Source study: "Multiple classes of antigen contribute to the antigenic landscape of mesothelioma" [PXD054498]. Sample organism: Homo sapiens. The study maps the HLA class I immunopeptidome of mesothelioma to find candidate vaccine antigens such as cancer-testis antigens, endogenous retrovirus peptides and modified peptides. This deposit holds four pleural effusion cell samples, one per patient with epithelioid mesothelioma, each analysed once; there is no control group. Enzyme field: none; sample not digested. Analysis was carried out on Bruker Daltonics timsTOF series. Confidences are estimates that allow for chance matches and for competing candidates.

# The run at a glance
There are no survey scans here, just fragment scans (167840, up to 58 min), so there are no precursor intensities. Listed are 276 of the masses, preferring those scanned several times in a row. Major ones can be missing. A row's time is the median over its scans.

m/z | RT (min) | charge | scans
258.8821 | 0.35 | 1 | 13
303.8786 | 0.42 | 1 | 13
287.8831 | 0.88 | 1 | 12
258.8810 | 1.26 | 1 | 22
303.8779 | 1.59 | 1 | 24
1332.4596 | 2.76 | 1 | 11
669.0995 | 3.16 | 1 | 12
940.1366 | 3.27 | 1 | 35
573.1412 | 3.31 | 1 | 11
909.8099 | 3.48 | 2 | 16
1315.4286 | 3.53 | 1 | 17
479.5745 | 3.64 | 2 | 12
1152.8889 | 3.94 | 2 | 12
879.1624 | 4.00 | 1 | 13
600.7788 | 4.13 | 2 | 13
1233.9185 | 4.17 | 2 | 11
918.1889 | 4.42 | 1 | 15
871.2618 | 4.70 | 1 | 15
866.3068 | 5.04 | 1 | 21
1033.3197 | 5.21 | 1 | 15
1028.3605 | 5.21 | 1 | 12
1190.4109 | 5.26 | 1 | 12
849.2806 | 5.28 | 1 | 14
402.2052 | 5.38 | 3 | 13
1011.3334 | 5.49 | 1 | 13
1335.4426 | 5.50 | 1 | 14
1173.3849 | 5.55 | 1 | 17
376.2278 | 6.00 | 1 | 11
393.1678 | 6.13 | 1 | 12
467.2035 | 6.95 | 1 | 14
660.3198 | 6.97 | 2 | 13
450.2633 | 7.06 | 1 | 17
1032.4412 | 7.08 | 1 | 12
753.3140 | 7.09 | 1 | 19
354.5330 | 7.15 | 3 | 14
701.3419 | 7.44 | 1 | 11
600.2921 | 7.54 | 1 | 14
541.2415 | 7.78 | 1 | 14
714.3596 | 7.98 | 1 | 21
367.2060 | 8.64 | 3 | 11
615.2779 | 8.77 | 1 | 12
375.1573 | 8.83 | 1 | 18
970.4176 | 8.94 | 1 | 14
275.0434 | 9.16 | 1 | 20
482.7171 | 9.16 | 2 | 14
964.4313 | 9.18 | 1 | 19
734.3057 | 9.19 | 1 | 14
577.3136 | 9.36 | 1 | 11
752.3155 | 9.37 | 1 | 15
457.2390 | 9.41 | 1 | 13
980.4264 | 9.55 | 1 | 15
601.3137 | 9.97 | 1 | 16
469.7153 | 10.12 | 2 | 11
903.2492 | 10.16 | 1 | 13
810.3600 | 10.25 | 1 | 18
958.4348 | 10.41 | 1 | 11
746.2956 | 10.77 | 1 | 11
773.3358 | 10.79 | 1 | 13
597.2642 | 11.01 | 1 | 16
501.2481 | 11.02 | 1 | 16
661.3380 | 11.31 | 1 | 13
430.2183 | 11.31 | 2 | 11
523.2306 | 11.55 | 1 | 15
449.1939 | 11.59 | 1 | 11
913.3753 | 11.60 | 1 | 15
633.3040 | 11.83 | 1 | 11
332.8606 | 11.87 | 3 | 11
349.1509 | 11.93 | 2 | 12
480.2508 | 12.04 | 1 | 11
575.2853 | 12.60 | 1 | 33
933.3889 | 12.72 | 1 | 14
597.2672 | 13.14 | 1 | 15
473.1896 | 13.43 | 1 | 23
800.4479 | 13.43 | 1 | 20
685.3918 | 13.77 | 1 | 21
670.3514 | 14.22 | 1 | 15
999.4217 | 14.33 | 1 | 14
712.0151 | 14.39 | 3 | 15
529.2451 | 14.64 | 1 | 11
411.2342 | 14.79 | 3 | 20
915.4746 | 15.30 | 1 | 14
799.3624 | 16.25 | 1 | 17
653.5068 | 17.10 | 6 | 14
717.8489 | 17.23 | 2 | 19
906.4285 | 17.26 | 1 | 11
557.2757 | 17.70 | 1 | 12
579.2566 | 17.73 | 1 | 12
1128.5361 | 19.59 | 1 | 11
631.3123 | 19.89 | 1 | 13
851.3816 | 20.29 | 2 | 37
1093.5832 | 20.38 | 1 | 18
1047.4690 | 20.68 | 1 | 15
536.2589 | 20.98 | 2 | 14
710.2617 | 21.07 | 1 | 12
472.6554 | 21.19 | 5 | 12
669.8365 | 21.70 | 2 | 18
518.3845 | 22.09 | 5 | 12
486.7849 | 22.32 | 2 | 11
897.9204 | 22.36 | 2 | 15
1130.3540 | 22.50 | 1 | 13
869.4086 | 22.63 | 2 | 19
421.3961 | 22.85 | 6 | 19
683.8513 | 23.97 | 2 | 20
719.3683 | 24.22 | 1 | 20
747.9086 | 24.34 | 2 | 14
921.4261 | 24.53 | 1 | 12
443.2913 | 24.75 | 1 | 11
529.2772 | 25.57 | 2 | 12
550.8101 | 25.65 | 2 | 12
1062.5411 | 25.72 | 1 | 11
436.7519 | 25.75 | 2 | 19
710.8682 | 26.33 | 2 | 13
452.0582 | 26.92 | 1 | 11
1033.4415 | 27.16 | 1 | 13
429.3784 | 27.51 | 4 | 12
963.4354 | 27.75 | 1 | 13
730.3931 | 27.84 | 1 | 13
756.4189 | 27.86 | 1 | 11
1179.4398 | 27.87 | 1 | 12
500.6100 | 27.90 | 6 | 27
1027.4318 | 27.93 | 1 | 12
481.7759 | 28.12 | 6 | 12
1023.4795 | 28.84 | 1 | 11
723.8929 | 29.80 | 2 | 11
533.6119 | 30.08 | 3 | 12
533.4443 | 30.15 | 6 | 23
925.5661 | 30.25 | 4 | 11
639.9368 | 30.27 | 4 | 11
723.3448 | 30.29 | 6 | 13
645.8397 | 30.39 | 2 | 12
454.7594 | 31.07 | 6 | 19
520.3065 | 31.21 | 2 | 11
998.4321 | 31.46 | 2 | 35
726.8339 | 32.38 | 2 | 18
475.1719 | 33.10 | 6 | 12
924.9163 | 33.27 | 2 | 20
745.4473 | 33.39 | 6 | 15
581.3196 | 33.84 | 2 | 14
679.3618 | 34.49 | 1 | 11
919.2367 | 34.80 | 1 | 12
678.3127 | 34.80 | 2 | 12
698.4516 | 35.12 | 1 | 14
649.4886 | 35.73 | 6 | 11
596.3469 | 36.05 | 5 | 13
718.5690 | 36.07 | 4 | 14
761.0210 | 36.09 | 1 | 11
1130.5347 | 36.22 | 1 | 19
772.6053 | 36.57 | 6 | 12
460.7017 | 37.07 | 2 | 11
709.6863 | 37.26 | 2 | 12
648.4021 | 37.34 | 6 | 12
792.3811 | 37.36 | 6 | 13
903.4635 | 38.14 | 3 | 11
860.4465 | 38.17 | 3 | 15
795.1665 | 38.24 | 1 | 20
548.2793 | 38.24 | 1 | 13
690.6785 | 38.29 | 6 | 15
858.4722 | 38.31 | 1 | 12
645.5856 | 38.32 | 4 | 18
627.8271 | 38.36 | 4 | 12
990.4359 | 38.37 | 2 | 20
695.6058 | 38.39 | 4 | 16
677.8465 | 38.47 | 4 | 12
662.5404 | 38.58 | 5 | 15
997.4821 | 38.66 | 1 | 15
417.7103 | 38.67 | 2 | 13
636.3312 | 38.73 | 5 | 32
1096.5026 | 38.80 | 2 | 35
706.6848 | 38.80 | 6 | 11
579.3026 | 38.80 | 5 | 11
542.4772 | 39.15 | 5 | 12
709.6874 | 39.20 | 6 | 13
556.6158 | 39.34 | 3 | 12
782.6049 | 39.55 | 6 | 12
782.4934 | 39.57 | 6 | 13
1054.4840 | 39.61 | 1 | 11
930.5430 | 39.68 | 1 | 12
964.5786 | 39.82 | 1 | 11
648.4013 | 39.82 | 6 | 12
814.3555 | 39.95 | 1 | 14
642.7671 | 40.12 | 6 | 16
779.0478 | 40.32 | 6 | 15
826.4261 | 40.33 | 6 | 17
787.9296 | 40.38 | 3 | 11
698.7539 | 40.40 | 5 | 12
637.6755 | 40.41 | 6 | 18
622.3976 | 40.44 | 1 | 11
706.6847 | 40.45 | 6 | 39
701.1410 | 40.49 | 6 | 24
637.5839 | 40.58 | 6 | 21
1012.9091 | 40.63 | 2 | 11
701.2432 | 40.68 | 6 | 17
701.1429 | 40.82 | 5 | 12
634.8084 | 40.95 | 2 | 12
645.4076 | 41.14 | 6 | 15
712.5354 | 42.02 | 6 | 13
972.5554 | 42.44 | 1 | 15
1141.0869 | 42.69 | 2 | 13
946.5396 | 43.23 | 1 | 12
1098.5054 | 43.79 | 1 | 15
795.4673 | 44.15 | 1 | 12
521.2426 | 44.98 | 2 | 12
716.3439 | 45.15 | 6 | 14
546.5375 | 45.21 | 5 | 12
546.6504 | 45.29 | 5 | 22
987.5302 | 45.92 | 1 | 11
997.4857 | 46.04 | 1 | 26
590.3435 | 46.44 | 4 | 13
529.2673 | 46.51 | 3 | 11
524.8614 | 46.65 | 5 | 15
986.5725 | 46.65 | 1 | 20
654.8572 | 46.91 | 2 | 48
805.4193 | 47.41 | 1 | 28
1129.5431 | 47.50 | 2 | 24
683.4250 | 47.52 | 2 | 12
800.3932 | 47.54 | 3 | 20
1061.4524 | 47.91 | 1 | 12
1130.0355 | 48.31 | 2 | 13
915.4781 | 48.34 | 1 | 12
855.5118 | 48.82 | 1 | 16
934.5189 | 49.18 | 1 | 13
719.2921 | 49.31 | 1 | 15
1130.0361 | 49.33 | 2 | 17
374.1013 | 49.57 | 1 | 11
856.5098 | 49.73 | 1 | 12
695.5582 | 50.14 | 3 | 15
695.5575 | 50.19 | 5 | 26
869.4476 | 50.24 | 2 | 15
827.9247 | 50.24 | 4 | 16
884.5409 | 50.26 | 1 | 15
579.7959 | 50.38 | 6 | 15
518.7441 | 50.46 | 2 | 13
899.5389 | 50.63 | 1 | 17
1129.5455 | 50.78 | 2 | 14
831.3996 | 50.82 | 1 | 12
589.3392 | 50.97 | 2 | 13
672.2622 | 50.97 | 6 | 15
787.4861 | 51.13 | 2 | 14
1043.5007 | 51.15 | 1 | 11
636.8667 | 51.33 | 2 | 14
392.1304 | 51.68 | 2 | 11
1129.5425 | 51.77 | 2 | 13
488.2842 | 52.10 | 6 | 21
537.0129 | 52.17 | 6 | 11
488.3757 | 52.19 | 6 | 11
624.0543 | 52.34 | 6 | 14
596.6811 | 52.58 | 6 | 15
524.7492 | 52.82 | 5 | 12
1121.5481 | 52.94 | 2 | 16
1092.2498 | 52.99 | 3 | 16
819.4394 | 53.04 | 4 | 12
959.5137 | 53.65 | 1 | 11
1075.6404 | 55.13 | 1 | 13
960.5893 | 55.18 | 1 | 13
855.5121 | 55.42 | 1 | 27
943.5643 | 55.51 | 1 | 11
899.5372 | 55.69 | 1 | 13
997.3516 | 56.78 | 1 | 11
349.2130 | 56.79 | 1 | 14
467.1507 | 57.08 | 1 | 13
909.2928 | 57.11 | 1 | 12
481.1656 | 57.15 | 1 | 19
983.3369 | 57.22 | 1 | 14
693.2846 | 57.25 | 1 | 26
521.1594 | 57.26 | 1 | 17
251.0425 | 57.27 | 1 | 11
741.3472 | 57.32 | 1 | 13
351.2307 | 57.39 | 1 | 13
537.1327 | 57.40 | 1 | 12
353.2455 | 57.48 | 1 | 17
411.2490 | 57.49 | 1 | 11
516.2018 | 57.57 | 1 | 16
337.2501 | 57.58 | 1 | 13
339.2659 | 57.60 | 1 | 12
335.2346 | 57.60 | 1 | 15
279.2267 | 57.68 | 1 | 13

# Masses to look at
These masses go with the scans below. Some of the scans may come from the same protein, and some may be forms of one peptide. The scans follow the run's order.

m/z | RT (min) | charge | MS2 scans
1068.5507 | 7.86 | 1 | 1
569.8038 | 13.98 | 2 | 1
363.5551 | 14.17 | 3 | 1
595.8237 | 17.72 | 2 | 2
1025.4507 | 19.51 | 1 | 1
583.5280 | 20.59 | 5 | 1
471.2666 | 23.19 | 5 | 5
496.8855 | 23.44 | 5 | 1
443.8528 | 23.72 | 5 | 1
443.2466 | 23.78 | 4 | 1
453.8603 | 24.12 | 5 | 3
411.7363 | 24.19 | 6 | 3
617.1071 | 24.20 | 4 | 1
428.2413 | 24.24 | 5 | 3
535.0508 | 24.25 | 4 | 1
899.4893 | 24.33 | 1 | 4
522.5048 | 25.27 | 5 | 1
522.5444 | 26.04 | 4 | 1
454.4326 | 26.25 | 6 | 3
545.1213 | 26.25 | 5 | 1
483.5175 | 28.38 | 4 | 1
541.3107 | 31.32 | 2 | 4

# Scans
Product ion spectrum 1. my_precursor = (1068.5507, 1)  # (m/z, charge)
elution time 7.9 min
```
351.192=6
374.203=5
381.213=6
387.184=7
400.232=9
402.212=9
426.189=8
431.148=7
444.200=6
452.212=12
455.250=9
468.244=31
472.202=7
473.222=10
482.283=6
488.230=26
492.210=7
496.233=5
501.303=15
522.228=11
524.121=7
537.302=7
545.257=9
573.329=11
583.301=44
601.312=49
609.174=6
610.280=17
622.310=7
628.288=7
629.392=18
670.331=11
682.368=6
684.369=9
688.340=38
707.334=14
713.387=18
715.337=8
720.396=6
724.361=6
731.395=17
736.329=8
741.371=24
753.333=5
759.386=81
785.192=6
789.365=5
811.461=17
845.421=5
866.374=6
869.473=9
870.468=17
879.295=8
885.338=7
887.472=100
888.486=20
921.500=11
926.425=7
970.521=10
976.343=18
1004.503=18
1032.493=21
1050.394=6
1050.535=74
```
Fragment matches:
mz,ion
381.213,y3 +AKY
468.244,y4 +S
682.368,y6 +TI
387.184,b3 +EEK
488.230,b4 +T
601.312,b5 +I
688.340,b6 +S
759.386,b7 +A
887.472,b8 +K
921.500,y8-H2O
583.301,b5-H2O
670.331,b6-H2O
741.371,b7-H2O
869.473,b8-H2O
731.395,a7
1050.535,parent-H2O
888.486,b8 M+1
Likeliest peptide: EEKTISAKY
Certainty: 0.99
From: Myosin-9 (MYH9, P35579)

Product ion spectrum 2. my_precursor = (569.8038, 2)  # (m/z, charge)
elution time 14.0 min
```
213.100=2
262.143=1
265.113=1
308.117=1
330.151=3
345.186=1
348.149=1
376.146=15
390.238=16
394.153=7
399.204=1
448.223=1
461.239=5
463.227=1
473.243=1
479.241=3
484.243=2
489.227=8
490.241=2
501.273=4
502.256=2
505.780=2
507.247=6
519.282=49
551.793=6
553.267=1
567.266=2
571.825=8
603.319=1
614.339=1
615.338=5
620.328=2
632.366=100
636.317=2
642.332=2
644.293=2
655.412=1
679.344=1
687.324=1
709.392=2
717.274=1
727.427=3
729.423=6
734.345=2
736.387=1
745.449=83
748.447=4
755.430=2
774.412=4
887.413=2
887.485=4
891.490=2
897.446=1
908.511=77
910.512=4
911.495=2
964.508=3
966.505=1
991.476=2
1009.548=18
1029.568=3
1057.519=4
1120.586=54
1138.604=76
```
Fragment matches:
mz,ion
262.143,y2 +SR
390.238,y3 +K
519.282,y4 +E
632.366,y5 +L
745.449,y6 +L
908.511,y7 +Y
1009.548,y8 +T
394.153,b3 +ETY
507.247,b4 +L
620.328,b5 +L
964.508,b8 +EKS
501.273,y4-H2O
502.256,y4-NH3
614.339,y5-H2O
615.338,y5-NH3
727.427,y6-H2O
891.490,y7-NH3
376.146,b3-H2O
489.227,b4-H2O
479.241,a4
1138.604,parent
265.113,int. TY
Likeliest peptide: ETYLLEKSR
Certainty: 0.99
From: Myosin-9 (MYH9, P35579) (or a close relative)

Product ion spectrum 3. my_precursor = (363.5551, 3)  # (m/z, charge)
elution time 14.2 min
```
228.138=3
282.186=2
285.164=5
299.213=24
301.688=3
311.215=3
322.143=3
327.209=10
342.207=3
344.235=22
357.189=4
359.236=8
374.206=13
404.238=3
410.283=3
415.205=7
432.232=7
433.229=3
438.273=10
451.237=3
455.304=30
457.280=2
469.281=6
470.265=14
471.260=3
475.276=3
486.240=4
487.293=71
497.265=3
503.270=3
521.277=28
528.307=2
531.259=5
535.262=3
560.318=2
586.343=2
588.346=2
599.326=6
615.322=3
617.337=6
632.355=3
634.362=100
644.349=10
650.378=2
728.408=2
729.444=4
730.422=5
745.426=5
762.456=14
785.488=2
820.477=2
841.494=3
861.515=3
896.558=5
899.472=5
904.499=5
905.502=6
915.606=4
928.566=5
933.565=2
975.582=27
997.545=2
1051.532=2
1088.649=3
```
Fragment matches:
mz,ion
359.236,y3 +RAI
487.293,y4 +Q
634.362,y5 +F
762.456,y6 +K
861.515,y7 +V
228.138,b2 +RA
327.209,b3 +V
455.304,b4 +K
301.688,b5++ +F
730.422,b6 +Q
342.207,y3-NH3
469.281,y4-H2O
470.265,y4-NH3
617.337,y5-NH3
745.426,y6-NH3
438.273,b4-NH3
299.213,a3
1088.649,parent
285.164,int. QR
432.232,int. FQR
503.270,int. FQRA
560.318,int. KFQR
433.229,int. FQR M+1
471.260,y4-NH3 M+1
Likeliest peptide: RAVKFQRAI
Certainty: 0.90
From: Large ribosomal subunit protein eL24 (RPL24, P83731)

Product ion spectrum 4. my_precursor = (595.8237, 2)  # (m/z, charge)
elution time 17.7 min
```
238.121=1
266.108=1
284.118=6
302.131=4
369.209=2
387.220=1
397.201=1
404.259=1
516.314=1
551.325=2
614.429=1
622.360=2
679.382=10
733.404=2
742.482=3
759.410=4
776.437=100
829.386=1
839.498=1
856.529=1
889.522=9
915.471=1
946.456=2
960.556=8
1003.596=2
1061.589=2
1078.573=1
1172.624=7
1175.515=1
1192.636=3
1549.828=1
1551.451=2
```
Fragment matches:
mz,ion
404.259,y3 +KTR
551.325,y4 +F
622.360,y5 +A
679.382,y6 +G
776.437,y7 +P
889.522,y8 +L
960.556,y9 +A
1061.589,y10 +T
302.131,b3 +ETA
915.471,b9
759.410,y7-NH3
284.118,b3-H2O
397.201,b4-H2O
Likeliest peptide: ETALPGAFKTR
Certainty: 0.99
From: Myosin-9 (MYH9, P35579)

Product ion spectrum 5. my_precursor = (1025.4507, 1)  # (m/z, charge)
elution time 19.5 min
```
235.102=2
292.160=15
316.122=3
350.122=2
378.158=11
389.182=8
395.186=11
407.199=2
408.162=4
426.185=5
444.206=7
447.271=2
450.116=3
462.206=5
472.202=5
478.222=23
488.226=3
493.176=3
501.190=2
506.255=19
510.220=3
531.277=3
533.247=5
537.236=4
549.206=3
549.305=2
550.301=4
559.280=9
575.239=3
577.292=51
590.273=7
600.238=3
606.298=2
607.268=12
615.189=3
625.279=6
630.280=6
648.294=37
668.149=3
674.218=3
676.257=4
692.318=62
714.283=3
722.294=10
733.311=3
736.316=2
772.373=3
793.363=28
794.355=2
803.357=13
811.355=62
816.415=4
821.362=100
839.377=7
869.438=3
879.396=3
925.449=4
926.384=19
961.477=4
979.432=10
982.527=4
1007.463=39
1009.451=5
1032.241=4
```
Fragment matches:
mz,ion
648.294,y5
811.355,y6 +Y
926.384,y7 +D
378.158,b3 +VDY
506.255,b4 +K
577.292,b5 +A
692.318,b6 +D
821.362,b7 +E
316.122,y2-H2O
630.280,y5-H2O
559.280,b5-H2O
803.357,b7-H2O
549.305,a5
793.363,a7
292.160,int. YK
444.206,int. KADE
478.222,int. DYKA
794.355,a7 M+1
Likeliest peptide: VDYKADEW
Certainty: 0.99
From: Myosin-9 (MYH9, P35579) (or a close relative)

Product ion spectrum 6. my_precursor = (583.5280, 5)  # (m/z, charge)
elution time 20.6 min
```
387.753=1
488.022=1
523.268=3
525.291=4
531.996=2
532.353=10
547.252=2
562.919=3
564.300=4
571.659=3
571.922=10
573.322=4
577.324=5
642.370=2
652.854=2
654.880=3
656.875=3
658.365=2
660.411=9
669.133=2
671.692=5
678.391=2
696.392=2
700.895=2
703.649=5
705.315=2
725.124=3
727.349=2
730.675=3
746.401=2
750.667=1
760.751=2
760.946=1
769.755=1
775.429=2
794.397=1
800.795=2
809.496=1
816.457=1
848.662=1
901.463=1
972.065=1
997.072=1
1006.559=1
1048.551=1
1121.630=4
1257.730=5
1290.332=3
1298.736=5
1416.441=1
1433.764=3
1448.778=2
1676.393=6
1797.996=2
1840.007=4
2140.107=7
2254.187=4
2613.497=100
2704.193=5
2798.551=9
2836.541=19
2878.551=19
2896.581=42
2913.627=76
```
Fragment matches:
mz,ion
532.353,y4
660.411,y5 +Q
2613.497,y21
1006.559,b16++
2254.187,b18 +EI
1298.736,y21-NH3++
2913.627,parent
Likeliest peptide: NWTVLYRRKHKKGQSEEIQKKRT
Certainty: 0.60
From: Large ribosomal subunit protein eL24 (RPL24, P83731), if the peptide is right

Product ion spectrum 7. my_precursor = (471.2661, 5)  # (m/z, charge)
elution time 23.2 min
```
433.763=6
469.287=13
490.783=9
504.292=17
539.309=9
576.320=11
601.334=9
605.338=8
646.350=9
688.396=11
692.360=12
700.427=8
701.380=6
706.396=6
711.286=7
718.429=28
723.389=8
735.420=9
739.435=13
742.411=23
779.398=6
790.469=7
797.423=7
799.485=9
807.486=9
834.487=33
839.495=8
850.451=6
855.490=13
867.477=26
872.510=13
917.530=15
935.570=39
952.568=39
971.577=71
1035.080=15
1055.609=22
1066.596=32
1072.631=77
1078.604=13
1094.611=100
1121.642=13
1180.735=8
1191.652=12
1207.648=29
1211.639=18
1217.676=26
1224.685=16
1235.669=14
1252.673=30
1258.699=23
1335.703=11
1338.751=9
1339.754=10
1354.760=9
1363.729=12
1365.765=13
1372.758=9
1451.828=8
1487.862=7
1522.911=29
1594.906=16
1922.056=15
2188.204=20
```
Fragment matches:
mz,ion
872.510,y6
971.577,y7 +V
1072.631,y8 +T
1258.699,y9 +W
1372.758,y10 +N
739.435,b6
867.477,b7 +Q
490.783,b8++ +I
1094.611,b9 +N
797.423,b13++
1035.080,b16++ +YRR
742.411,y5-NH3
855.490,y6-NH3
1055.609,y8-NH3
1354.760,y10-H2O
850.451,b7-NH3
539.309,b9-NH3++
1363.729,b11-H2O
839.495,a7
Likeliest peptide: SKRNPRQINWTVLYRRKH
Certainty: 0.99
From: Large ribosomal subunit protein eL24 (RPL24, P83731)

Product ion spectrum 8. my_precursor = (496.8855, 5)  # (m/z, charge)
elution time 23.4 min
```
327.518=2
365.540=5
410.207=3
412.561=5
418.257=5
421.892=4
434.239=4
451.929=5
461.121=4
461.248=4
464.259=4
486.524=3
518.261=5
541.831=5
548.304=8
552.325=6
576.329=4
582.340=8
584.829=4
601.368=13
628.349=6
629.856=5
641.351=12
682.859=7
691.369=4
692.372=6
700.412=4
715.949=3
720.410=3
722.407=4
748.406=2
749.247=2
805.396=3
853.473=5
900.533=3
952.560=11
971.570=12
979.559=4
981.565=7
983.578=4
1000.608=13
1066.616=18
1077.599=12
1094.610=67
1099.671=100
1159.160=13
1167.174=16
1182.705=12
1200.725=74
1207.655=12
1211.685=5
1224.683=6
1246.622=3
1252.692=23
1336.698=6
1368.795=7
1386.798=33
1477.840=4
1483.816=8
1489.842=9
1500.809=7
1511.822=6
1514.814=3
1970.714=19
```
Relative to scan 7, the neutral mass is about 128.10 Da heavier. Recurring here: scan 7's b9. Moved by the same mass: that scan's y6 to 1000.608 (y7 here), y7 to 1099.671 (y8 here), y8 to 1200.725 (y9 here), y9 to 1386.798 (y10 here).
Fragment matches:
mz,ion
1000.608,y7
1099.671,y8 +V
1200.725,y9 +T
1386.798,y10 +W
434.239,b7++
1094.610,b9 +IN
365.540,b9+++
691.369,b11++ +WT
461.248,b11+++
983.578,y7-NH3
541.831,y8-NH3++
1182.705,y9-H2O
1368.795,y10-H2O
1483.816,y11-NH3
722.407,b6-NH3
682.859,b11-NH3++
1066.616,a9
Likeliest peptide: SKRNPRQINWTVLYRRKHK
Certainty: 0.90
From: Large ribosomal subunit protein eL24 (RPL24, P83731)

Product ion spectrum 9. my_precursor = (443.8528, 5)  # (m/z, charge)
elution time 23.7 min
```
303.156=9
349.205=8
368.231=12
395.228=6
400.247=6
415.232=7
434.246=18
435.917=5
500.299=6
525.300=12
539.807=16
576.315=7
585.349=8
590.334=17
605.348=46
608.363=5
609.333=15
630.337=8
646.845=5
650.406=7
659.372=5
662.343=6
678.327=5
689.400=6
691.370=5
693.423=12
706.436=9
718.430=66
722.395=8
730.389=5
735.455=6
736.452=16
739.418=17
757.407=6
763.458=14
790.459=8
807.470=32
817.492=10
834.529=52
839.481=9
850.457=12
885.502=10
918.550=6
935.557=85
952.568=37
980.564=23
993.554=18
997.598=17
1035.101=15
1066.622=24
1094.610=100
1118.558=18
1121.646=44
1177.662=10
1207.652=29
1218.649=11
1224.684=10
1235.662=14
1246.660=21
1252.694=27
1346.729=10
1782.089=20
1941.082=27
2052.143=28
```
Relative to scan 7, the neutral mass is about 137.07 Da lighter. The peaks in common include that scan's b6 and b9. Moved by the same mass: scan 7's y6 to 735.455 (y5 here), y7 to 834.529 (y6 here), y8 to 935.557 (y7 here), y9 to 1121.646 (y8 here).
Fragment matches:
mz,ion
735.455,y5
368.231,y5++
834.529,y6 +V
935.557,y7 +T
1121.646,y8 +W
739.418,b6
434.246,b7++ +Q
980.564,b8 +I
1094.610,b9 +N
691.370,b11++ +WT
605.348,y4-NH3
718.430,y5-NH3
817.492,y6-NH3
918.550,y7-NH3
1218.649,y9-NH3
609.333,y9-H2O++
730.389,y11-NH3++
722.395,b6-NH3
850.457,b7-NH3
2052.143,b16-NH3
952.568,a8
1066.622,a9
Likeliest peptide: SKRNPRQINWTVLYRRK
Certainty: 0.99
From: Large ribosomal subunit protein eL24 (RPL24, P83731)

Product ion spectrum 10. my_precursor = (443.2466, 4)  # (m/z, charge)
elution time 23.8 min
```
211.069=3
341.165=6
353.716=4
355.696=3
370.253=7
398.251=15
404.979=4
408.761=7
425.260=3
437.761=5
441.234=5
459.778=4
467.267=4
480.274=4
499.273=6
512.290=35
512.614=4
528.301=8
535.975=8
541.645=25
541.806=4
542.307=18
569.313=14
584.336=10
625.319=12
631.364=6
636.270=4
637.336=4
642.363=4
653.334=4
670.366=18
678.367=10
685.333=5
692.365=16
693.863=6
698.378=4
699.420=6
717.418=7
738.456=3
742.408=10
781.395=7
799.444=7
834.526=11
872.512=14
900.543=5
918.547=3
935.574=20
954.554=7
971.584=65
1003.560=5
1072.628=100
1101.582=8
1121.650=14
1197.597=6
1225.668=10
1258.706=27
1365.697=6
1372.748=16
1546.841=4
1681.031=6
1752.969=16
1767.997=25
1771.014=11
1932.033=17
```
Compared with scan 7, the neutral mass is about 582.34 Da lighter. Recurring here: scan 7's y6, y7, y8, y9 and y10.
Fragment matches:
mz,ion
872.512,y6
971.584,y7 +V
1072.628,y8 +T
1258.706,y9 +W
1372.748,y10 +N
398.251,b3 +RQI
512.290,b4 +N
742.408,y5-NH3
954.554,y7-NH3
528.301,y8-NH3++
678.367,y10-NH3++
781.395,b6-H2O
441.234,b7-NH3++
370.253,a3
Likeliest peptide: RQINWTVLYRRKH
Certainty: 0.90
From: Large ribosomal subunit protein eL24 (RPL24, P83731)

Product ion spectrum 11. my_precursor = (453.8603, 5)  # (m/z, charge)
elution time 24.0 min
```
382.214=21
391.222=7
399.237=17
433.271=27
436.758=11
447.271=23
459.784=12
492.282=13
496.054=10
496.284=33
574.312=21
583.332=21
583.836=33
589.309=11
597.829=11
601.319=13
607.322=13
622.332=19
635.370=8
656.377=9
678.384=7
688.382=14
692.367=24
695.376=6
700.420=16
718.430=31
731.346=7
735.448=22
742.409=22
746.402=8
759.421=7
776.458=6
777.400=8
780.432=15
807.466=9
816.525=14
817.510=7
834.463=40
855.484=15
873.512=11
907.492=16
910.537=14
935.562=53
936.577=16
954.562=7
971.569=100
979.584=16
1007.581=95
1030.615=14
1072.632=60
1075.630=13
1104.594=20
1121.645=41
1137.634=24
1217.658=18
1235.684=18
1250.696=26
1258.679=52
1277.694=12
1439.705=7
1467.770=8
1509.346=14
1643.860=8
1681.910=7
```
Against scan 7, the neutral mass is about 87.03 Da lighter. Recurring here: that scan's y7, y8 and y9. Shifted by that mass, divided by the ion's charge: scan 7's b7 to 780.432 (b6 here), b8++ to 447.271 (b7++ here), b9 to 1007.581 (b8 here).
Fragment matches:
mz,ion
759.421,y5
436.758,y6++ +L
971.569,y7 +V
1072.632,y8 +T
1258.679,y9 +W
807.466,y12++ +QIN
399.237,b3 +KRN
496.284,b4 +P
780.432,b6 +RQ
447.271,b7++ +I
1007.581,b8 +N
742.409,y5-NH3
855.484,y6-NH3
954.562,y7-NH3
678.384,y10-NH3++
1467.770,y11-H2O
382.214,b3-NH3
635.370,b5-NH3
1277.694,b10-NH3
688.382,b11-H2O++
Likeliest peptide: KRNPRQINWTVLYRRKH
Certainty: 0.99
From: Large ribosomal subunit protein eL24 (RPL24, P83731)

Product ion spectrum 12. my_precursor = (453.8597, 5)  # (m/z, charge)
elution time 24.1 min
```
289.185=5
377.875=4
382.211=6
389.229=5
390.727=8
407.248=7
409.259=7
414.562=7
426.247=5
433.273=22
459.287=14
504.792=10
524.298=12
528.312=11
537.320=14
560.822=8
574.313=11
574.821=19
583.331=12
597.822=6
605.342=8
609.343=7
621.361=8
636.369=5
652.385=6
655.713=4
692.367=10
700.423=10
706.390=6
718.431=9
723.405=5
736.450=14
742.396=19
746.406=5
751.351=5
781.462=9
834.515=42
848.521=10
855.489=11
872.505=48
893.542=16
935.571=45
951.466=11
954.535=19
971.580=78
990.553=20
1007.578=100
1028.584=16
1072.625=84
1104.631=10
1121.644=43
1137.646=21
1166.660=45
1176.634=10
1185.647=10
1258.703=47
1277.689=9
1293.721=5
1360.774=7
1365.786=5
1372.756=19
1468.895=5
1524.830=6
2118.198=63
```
The same precursor as scan 11 and at about the same time. The peaks in common include scan 11's b8, y7, y8 and y9.
Fragment matches:
mz,ion
872.505,y6
971.580,y7 +V
1072.625,y8 +T
1258.703,y9 +W
1372.756,y10 +N
652.385,b5
390.727,b6++ +Q
893.542,b7 +I
1007.578,b8 +N
609.343,b14+++
742.396,y5-NH3
855.489,y6-NH3
954.535,y7-NH3
528.312,y8-NH3++
382.211,b3-NH3
990.553,b8-NH3
1176.634,b9-NH3
1277.689,b10-NH3
524.298,int. RNPR
Likeliest peptide: KRNPRQINWTVLYRRKH
Certainty: 0.99
From: Large ribosomal subunit protein eL24 (RPL24, P83731)

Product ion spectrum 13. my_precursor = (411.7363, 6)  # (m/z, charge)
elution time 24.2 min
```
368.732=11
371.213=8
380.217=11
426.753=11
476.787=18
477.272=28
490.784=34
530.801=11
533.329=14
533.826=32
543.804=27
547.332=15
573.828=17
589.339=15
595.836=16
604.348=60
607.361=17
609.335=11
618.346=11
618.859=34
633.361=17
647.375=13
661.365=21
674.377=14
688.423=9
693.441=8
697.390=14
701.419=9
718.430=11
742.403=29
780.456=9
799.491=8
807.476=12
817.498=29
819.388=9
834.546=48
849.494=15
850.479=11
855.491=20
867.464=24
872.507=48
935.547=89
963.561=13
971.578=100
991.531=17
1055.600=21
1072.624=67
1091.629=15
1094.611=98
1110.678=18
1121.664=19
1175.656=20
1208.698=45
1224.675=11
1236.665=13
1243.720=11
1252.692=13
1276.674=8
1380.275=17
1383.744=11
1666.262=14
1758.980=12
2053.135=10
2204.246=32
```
Compared with scan 7, the neutral mass is about 113.08 Da heavier. The peaks in common include that scan's y6, y7 and y8. Shifted by that mass, divided by the ion's charge: that scan's b8++ to 547.332 (b9++ here), b16++ to 1091.629 (b17++ here).
Fragment matches:
mz,ion
380.217,y5++
872.507,y6 +L
971.578,y7 +V
1072.624,y8 +T
426.753,b7++
490.784,b8++ +Q
547.332,b9++ +I
604.348,b10++ +N
697.390,b11++ +W
1091.629,b17++
742.403,y5-NH3
855.491,y6-NH3
1055.600,y8-NH3
963.561,b8-NH3
595.836,b10-NH3++
477.272,int. TVLY
609.335,int. PRQIN
Likeliest peptide: LSKRNPRQINWTVLYRRKH
Certainty: 0.99
From: Large ribosomal subunit protein eL24 (RPL24, P83731)

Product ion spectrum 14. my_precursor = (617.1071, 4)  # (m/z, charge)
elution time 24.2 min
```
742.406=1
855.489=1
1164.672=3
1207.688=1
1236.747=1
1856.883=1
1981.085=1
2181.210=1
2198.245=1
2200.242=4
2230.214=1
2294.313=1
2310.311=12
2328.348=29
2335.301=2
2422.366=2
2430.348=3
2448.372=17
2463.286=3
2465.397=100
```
Fragment matches:
mz,ion
1981.085,y15
1207.688,b10
2310.311,b18
742.406,y5-NH3
855.489,y6-NH3
2335.301,y18-NH3
2465.397,parent
Likeliest peptide: LSKRNPRQINWTVLYRRKH
Certainty: 0.60
From: Large ribosomal subunit protein eL24 (RPL24, P83731), if the peptide is right

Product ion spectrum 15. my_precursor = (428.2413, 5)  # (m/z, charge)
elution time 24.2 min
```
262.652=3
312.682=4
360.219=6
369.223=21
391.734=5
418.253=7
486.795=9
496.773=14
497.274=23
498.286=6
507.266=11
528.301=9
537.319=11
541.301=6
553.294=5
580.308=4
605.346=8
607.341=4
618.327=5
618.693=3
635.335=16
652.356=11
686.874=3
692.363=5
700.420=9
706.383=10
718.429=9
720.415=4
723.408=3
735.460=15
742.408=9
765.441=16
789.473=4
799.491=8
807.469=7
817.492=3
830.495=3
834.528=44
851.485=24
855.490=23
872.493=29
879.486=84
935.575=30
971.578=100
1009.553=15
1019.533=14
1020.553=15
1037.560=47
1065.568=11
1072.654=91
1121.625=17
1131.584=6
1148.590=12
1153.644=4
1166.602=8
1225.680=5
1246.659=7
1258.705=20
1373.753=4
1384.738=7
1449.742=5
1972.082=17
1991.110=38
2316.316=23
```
Relative to scan 12, the neutral mass is about 128.09 Da lighter. Recurring here: that scan's y6, y7 and y9. Shifted by that mass: scan 12's b7 to 765.441 (b6 here), b8 to 879.486 (b7 here).
Fragment matches:
mz,ion
872.493,y6
971.578,y7 +V
1072.654,y8 +T
1258.705,y9 +W
686.874,y10++ +N
807.469,y12++ +QI
262.652,b4++
652.356,b5 +Q
765.441,b6 +I
879.486,b7 +N
1065.568,b8 +W
1166.602,b9 +T
618.693,b14+++
742.408,y5-NH3
855.490,y6-NH3
528.301,y8-NH3++
507.266,b4-NH3
635.335,b5-NH3
1148.590,b9-H2O
851.485,a7
1037.560,a8
Likeliest peptide: RNPRQINWTVLYRRKH
Certainty: 0.99
From: Large ribosomal subunit protein eL24 (RPL24, P83731)

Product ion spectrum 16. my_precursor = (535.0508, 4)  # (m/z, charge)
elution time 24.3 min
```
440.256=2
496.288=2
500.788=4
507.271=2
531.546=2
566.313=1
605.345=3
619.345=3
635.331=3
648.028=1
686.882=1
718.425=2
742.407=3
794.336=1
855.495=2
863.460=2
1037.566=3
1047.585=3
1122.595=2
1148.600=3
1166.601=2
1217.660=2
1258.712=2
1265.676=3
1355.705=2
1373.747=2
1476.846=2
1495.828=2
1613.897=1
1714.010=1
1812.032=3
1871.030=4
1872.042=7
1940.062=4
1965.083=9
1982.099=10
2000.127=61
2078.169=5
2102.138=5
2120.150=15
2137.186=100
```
The same neutral mass as scan 15, in a different charge state and at about the same time. Shared peaks include that scan's b9, y9 and y10++.
Fragment matches:
mz,ion
440.256,y3 +RKH
1258.712,y9
686.882,y10++ +N
1613.897,y12 +QI
1166.601,b9
1265.676,b10 +V
1982.099,b15
742.407,y5-NH3
855.495,y6-NH3
1355.705,y10-NH3
507.271,b4-NH3
635.331,b5-NH3
1047.585,b8-H2O
1148.600,b9-H2O
1965.083,b15-NH3
2137.186,parent
Likeliest peptide: RNPRQINWTVLYRRKH
Certainty: 0.90
From: Large ribosomal subunit protein eL24 (RPL24, P83731)

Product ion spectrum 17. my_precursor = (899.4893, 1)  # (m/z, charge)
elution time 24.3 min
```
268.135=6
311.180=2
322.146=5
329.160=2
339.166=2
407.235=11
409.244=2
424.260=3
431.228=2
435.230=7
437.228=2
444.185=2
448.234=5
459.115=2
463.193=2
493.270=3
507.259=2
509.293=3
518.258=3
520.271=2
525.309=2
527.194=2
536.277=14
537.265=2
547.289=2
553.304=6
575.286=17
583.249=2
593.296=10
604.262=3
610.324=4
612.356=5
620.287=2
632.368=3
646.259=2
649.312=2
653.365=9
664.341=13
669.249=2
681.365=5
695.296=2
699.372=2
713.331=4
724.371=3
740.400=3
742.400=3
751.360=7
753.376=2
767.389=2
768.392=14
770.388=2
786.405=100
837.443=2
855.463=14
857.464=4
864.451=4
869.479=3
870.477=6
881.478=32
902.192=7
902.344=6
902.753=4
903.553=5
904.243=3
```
Fragment matches:
mz,ion
448.234,y5
632.368,y7 +AI
268.135,b2 +[Gln->pyro-Glu]-QR
339.166,b3 +A
553.304,b5 +IT
610.324,b6 +G
681.365,b7 +A
768.392,b8 +S
435.230,b4-NH3
536.277,b5-NH3
593.296,b6-NH3
664.341,b7-NH3
751.360,b8-NH3
311.180,a3
525.309,a5
653.365,a7
740.400,a8
881.478,parent-H2O
Likeliest peptide: [Gln->pyro-Glu]-QRAITGASL
Certainty: 0.99
From: Large ribosomal subunit protein eL24 (RPL24, P83731)

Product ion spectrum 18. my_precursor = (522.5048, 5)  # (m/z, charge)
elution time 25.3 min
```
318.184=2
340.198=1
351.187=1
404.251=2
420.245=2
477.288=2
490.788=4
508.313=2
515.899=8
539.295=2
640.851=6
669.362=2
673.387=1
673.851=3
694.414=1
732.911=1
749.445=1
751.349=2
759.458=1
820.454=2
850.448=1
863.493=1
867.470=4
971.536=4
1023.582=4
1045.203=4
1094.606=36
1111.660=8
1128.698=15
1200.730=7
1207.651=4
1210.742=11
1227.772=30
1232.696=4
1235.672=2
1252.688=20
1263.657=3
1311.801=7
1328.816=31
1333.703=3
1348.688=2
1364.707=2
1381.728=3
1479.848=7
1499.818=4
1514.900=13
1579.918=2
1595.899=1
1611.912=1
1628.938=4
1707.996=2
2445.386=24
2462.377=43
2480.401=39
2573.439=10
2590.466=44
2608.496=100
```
Against scan 8, the neutral mass is about 128.10 Da heavier. Recurring here: scan 8's b9. Moved by the same mass: that scan's y7 to 1128.698 (y8 here), y8 to 1227.772 (y9 here), y9 to 1328.816 (y10 here), y10 to 1514.900 (y11 here).
Fragment matches:
mz,ion
508.313,y7++
1128.698,y8 +L
1227.772,y9 +V
1328.816,y10 +T
1514.900,y11 +W
1628.938,y12 +N
867.470,b7
490.788,b8++ +I
1094.606,b9 +N
640.851,b10++ +W
1381.728,b11 +T
2462.377,b19
1111.660,y8-NH3
1210.742,y9-NH3
1311.801,y10-NH3
749.445,y11-NH3++
1611.912,y12-NH3
850.448,b7-NH3
539.295,b9-NH3++
1263.657,b10-NH3
1364.707,b11-NH3
2445.386,b19-NH3
2608.496,parent
Likeliest peptide: SKRNPRQINWTVLYRRKHKK
Certainty: 0.90
From: Large ribosomal subunit protein eL24 (RPL24, P83731)

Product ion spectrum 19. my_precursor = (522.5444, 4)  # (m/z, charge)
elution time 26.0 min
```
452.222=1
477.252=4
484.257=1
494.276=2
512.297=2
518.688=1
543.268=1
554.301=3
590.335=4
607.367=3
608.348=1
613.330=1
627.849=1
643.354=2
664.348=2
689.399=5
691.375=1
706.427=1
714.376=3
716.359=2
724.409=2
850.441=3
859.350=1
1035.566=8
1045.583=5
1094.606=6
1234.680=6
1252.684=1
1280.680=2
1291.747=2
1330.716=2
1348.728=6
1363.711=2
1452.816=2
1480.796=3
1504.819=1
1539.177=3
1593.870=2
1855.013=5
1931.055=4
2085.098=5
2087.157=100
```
Against scan 9, the neutral mass is about 128.08 Da lighter. The peaks in common include scan 9's b9 and b11++. Moved by the same mass: scan 9's y5 to 607.367 (y4 here).
Fragment matches:
mz,ion
494.276,y3 +YRR
607.367,y4 +L
706.427,y5 +V
554.301,y8++ +NWT
1348.728,y10 +QI
1504.819,y11 +R
1094.606,b9
1280.680,b10 +W
691.375,b11++ +T
1480.796,b12 +V
1593.870,b13 +L
477.252,y3-NH3
590.335,y4-NH3
689.399,y5-NH3
1330.716,y10-H2O
1855.013,y14-NH3
850.441,b7-NH3
1363.711,b11-H2O
1252.684,a10
1452.816,a12
2087.157,parent
Likeliest peptide: SKRNPRQINWTVLYRR
Certainty: 0.99
From: Large ribosomal subunit protein eL24 (RPL24, P83731)

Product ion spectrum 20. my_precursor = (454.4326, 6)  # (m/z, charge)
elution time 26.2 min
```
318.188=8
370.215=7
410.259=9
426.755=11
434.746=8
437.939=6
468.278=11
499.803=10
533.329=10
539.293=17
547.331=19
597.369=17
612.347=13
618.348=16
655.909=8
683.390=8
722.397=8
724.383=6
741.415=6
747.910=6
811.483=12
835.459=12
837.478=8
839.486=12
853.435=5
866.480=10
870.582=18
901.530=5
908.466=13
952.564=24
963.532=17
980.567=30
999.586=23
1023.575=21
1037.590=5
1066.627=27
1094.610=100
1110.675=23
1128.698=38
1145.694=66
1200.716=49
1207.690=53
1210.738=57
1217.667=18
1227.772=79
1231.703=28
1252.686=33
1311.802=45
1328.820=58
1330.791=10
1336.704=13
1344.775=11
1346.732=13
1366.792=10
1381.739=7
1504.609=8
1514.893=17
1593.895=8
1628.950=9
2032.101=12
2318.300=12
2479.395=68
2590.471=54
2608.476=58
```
Against scan 18, this peptide measures about 113.06 Da heavier. The peaks in common include scan 18's y8, y9, y10, y11 and y12. Shifted by that mass, divided by the ion's charge: that scan's b8++ to 547.331 (b9++ here), b9 to 1207.690 (b10 here).
Fragment matches:
mz,ion
1128.698,y8
1227.772,y9 +V
1328.820,y10 +T
1514.893,y11 +W
1628.950,y12 +N
2608.476,y20
426.755,b7++
980.567,b8 +Q
547.331,b9++ +I
1207.690,b10 +N
747.910,b12++ +WT
1593.895,b13 +V
499.803,y7-NH3++
1210.738,y9-NH3
1311.802,y10-NH3
655.909,y10-H2O++
2590.471,y20-H2O
963.532,b8-NH3
952.564,a8
Likeliest peptide: LSKRNPRQINWTVLYRRKHKK
Certainty: 0.90
From: Large ribosomal subunit protein eL24 (RPL24, P83731)

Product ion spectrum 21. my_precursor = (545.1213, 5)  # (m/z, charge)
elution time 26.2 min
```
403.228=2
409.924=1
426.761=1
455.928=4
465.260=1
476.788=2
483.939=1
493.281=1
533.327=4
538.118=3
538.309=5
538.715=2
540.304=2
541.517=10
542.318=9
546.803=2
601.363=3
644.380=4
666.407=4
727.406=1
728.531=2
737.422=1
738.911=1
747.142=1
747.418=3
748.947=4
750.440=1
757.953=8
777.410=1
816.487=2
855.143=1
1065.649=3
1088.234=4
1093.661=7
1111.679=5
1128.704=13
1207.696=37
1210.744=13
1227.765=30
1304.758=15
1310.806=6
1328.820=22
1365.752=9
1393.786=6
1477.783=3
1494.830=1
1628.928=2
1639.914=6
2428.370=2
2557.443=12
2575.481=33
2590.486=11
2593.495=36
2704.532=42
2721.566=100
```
Same neutral mass as scan 20, in a different charge state and at about the same time. Recurring here: scan 20's b7++, b10, y8, y9, y10 and y12.
Fragment matches:
mz,ion
1128.704,y8
1227.765,y9 +V
409.924,y9+++
1328.820,y10 +T
757.953,y11++ +W
1628.928,y12 +N
1304.758,y20++
426.761,b7++
1093.661,b9 +QI
1207.696,b10 +N
403.228,b10+++
1393.786,b11 +W
465.260,b11+++
1494.830,b12 +T
816.487,b19+++
2575.481,b20 +K
1111.679,y8-NH3
1210.744,y9-NH3
1310.806,y10-H2O
748.947,y11-H2O++
2590.486,y20-H2O
538.309,b9-H2O++
1477.783,b12-NH3
738.911,b12-H2O++
2557.443,b20-H2O
1065.649,a9
541.517,parent-H2O^5
2721.566,parent
Likeliest peptide: LSKRNPRQINWTVLYRRKHKK
Certainty: 0.90
From: Large ribosomal subunit protein eL24 (RPL24, P83731)

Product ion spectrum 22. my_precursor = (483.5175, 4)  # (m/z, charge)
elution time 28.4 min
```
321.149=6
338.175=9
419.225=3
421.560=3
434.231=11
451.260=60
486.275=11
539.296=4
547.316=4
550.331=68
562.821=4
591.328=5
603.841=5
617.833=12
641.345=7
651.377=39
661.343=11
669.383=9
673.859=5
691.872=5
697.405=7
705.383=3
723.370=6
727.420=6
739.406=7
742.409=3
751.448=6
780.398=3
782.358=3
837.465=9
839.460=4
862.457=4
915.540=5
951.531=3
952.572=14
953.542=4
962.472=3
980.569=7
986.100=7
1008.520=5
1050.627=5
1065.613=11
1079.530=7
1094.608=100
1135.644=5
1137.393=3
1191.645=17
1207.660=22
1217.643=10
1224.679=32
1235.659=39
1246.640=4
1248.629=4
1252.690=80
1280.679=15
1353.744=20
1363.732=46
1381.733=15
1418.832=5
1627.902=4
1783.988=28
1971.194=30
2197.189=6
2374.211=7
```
Compared with scan 19, the neutral mass is about 156.11 Da lighter. Shared peaks include that scan's b9 and b10. Shifted by that mass: that scan's y3 to 338.175 (y2 here), y4 to 451.260 (y3 here), y5 to 550.331 (y4 here).
Fragment matches:
mz,ion
338.175,y2 +YR
451.260,y3 +L
550.331,y4 +V
651.377,y5 +T
837.465,y6 +W
419.225,y6++
780.398,y12++
486.275,b4
739.406,b6 +PR
980.569,b8 +QI
1094.608,b9 +N
1280.679,b10 +W
1381.733,b11 +T
321.149,y2-NH3
434.231,y3-NH3
539.296,b9-NH3++
1363.732,b11-H2O
952.572,a8
1252.690,a10
1353.744,a11
Likeliest peptide: SKRNPRQINWTVLYR
Certainty: 0.99
From: Large ribosomal subunit protein eL24 (RPL24, P83731)

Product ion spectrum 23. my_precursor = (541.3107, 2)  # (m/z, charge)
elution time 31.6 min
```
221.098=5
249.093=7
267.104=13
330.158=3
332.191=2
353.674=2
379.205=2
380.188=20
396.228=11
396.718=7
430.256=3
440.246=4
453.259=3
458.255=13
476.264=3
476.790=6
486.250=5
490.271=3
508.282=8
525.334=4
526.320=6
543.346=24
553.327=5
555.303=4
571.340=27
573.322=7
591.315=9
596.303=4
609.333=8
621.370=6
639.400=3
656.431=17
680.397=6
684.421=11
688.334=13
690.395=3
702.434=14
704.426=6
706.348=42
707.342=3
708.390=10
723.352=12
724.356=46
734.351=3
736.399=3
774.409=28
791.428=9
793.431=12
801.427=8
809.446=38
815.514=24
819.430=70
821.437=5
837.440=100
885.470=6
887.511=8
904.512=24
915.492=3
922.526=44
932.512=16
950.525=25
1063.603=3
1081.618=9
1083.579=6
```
Fragment matches:
mz,ion
702.434,y6
815.514,y7 +L
476.790,y8++ +H
267.104,b2 +EH
380.188,b3 +L
508.282,b4 +K
609.333,b5 +T
724.356,b6 +D
837.440,b7 +L
950.525,b8 +L
684.421,y6-H2O
249.093,b2-H2O
490.271,b4-H2O
591.315,b5-H2O
706.348,b6-H2O
353.674,b6-H2O++
819.430,b7-H2O
932.512,b8-H2O
809.446,a7
922.526,a8
1081.618,parent
330.158,int. TDL
458.255,int. LKTD
707.342,b6-H2O M+1
Likeliest peptide: EHLKTDLLL
Certainty: 0.99
From: Myosin-9 (MYH9, P35579)

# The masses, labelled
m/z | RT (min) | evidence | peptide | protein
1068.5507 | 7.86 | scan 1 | EEKTISAKY | MYH9
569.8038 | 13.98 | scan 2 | ETYLLEKSR | MYH9 (or a close relative)
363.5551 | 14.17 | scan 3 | RAVKFQRAI | RPL24
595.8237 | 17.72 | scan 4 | ETALPGAFKTR | MYH9
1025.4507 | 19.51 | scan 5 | VDYKADEW | MYH9 (or a close relative)
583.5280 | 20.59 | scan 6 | NWTVLYRRKHKKGQSEEIQKKRT (uncertain) | RPL24, if the peptide is right
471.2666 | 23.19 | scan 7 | SKRNPRQINWTVLYRRKH | RPL24
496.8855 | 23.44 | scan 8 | SKRNPRQINWTVLYRRKHK | RPL24
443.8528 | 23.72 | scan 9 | SKRNPRQINWTVLYRRK | RPL24
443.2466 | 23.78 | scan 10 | RQINWTVLYRRKH | RPL24
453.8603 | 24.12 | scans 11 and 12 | KRNPRQINWTVLYRRKH | RPL24
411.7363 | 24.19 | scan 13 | LSKRNPRQINWTVLYRRKH | RPL24
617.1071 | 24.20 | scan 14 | LSKRNPRQINWTVLYRRKH (uncertain) | RPL24, if the peptide is right
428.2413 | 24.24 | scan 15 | RNPRQINWTVLYRRKH | RPL24
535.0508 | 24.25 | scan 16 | RNPRQINWTVLYRRKH | RPL24
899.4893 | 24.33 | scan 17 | [Gln->pyro-Glu]-QRAITGASL | RPL24
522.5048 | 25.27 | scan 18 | SKRNPRQINWTVLYRRKHKK | RPL24
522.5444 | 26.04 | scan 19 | SKRNPRQINWTVLYRR | RPL24
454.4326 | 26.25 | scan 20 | LSKRNPRQINWTVLYRRKHKK | RPL24
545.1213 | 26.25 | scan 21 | LSKRNPRQINWTVLYRRKHKK | RPL24
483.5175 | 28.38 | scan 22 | SKRNPRQINWTVLYR | RPL24
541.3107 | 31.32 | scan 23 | EHLKTDLLL | MYH9

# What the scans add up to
- Scans 1, 2, 4, 5 and 23: 5 peptides of Myosin-9 (MYH9, P35579). These scans cover residues 255-263, 286-294, 577-584, 629-639 and 1452-1460 of its 1960 residues. 2 of the peptides could also come from a close relative.
- Scans 3, 7, 8, 9, 10, 11, 12, 13, 15, 16, 17, 18, 19, 20, 21 and 22: 13 peptides of Large ribosomal subunit protein eL24 (RPL24, P83731). These scans cover residues 41-61 and 74-87 of its 157 residues. Scans 6 and 14 may belong here too.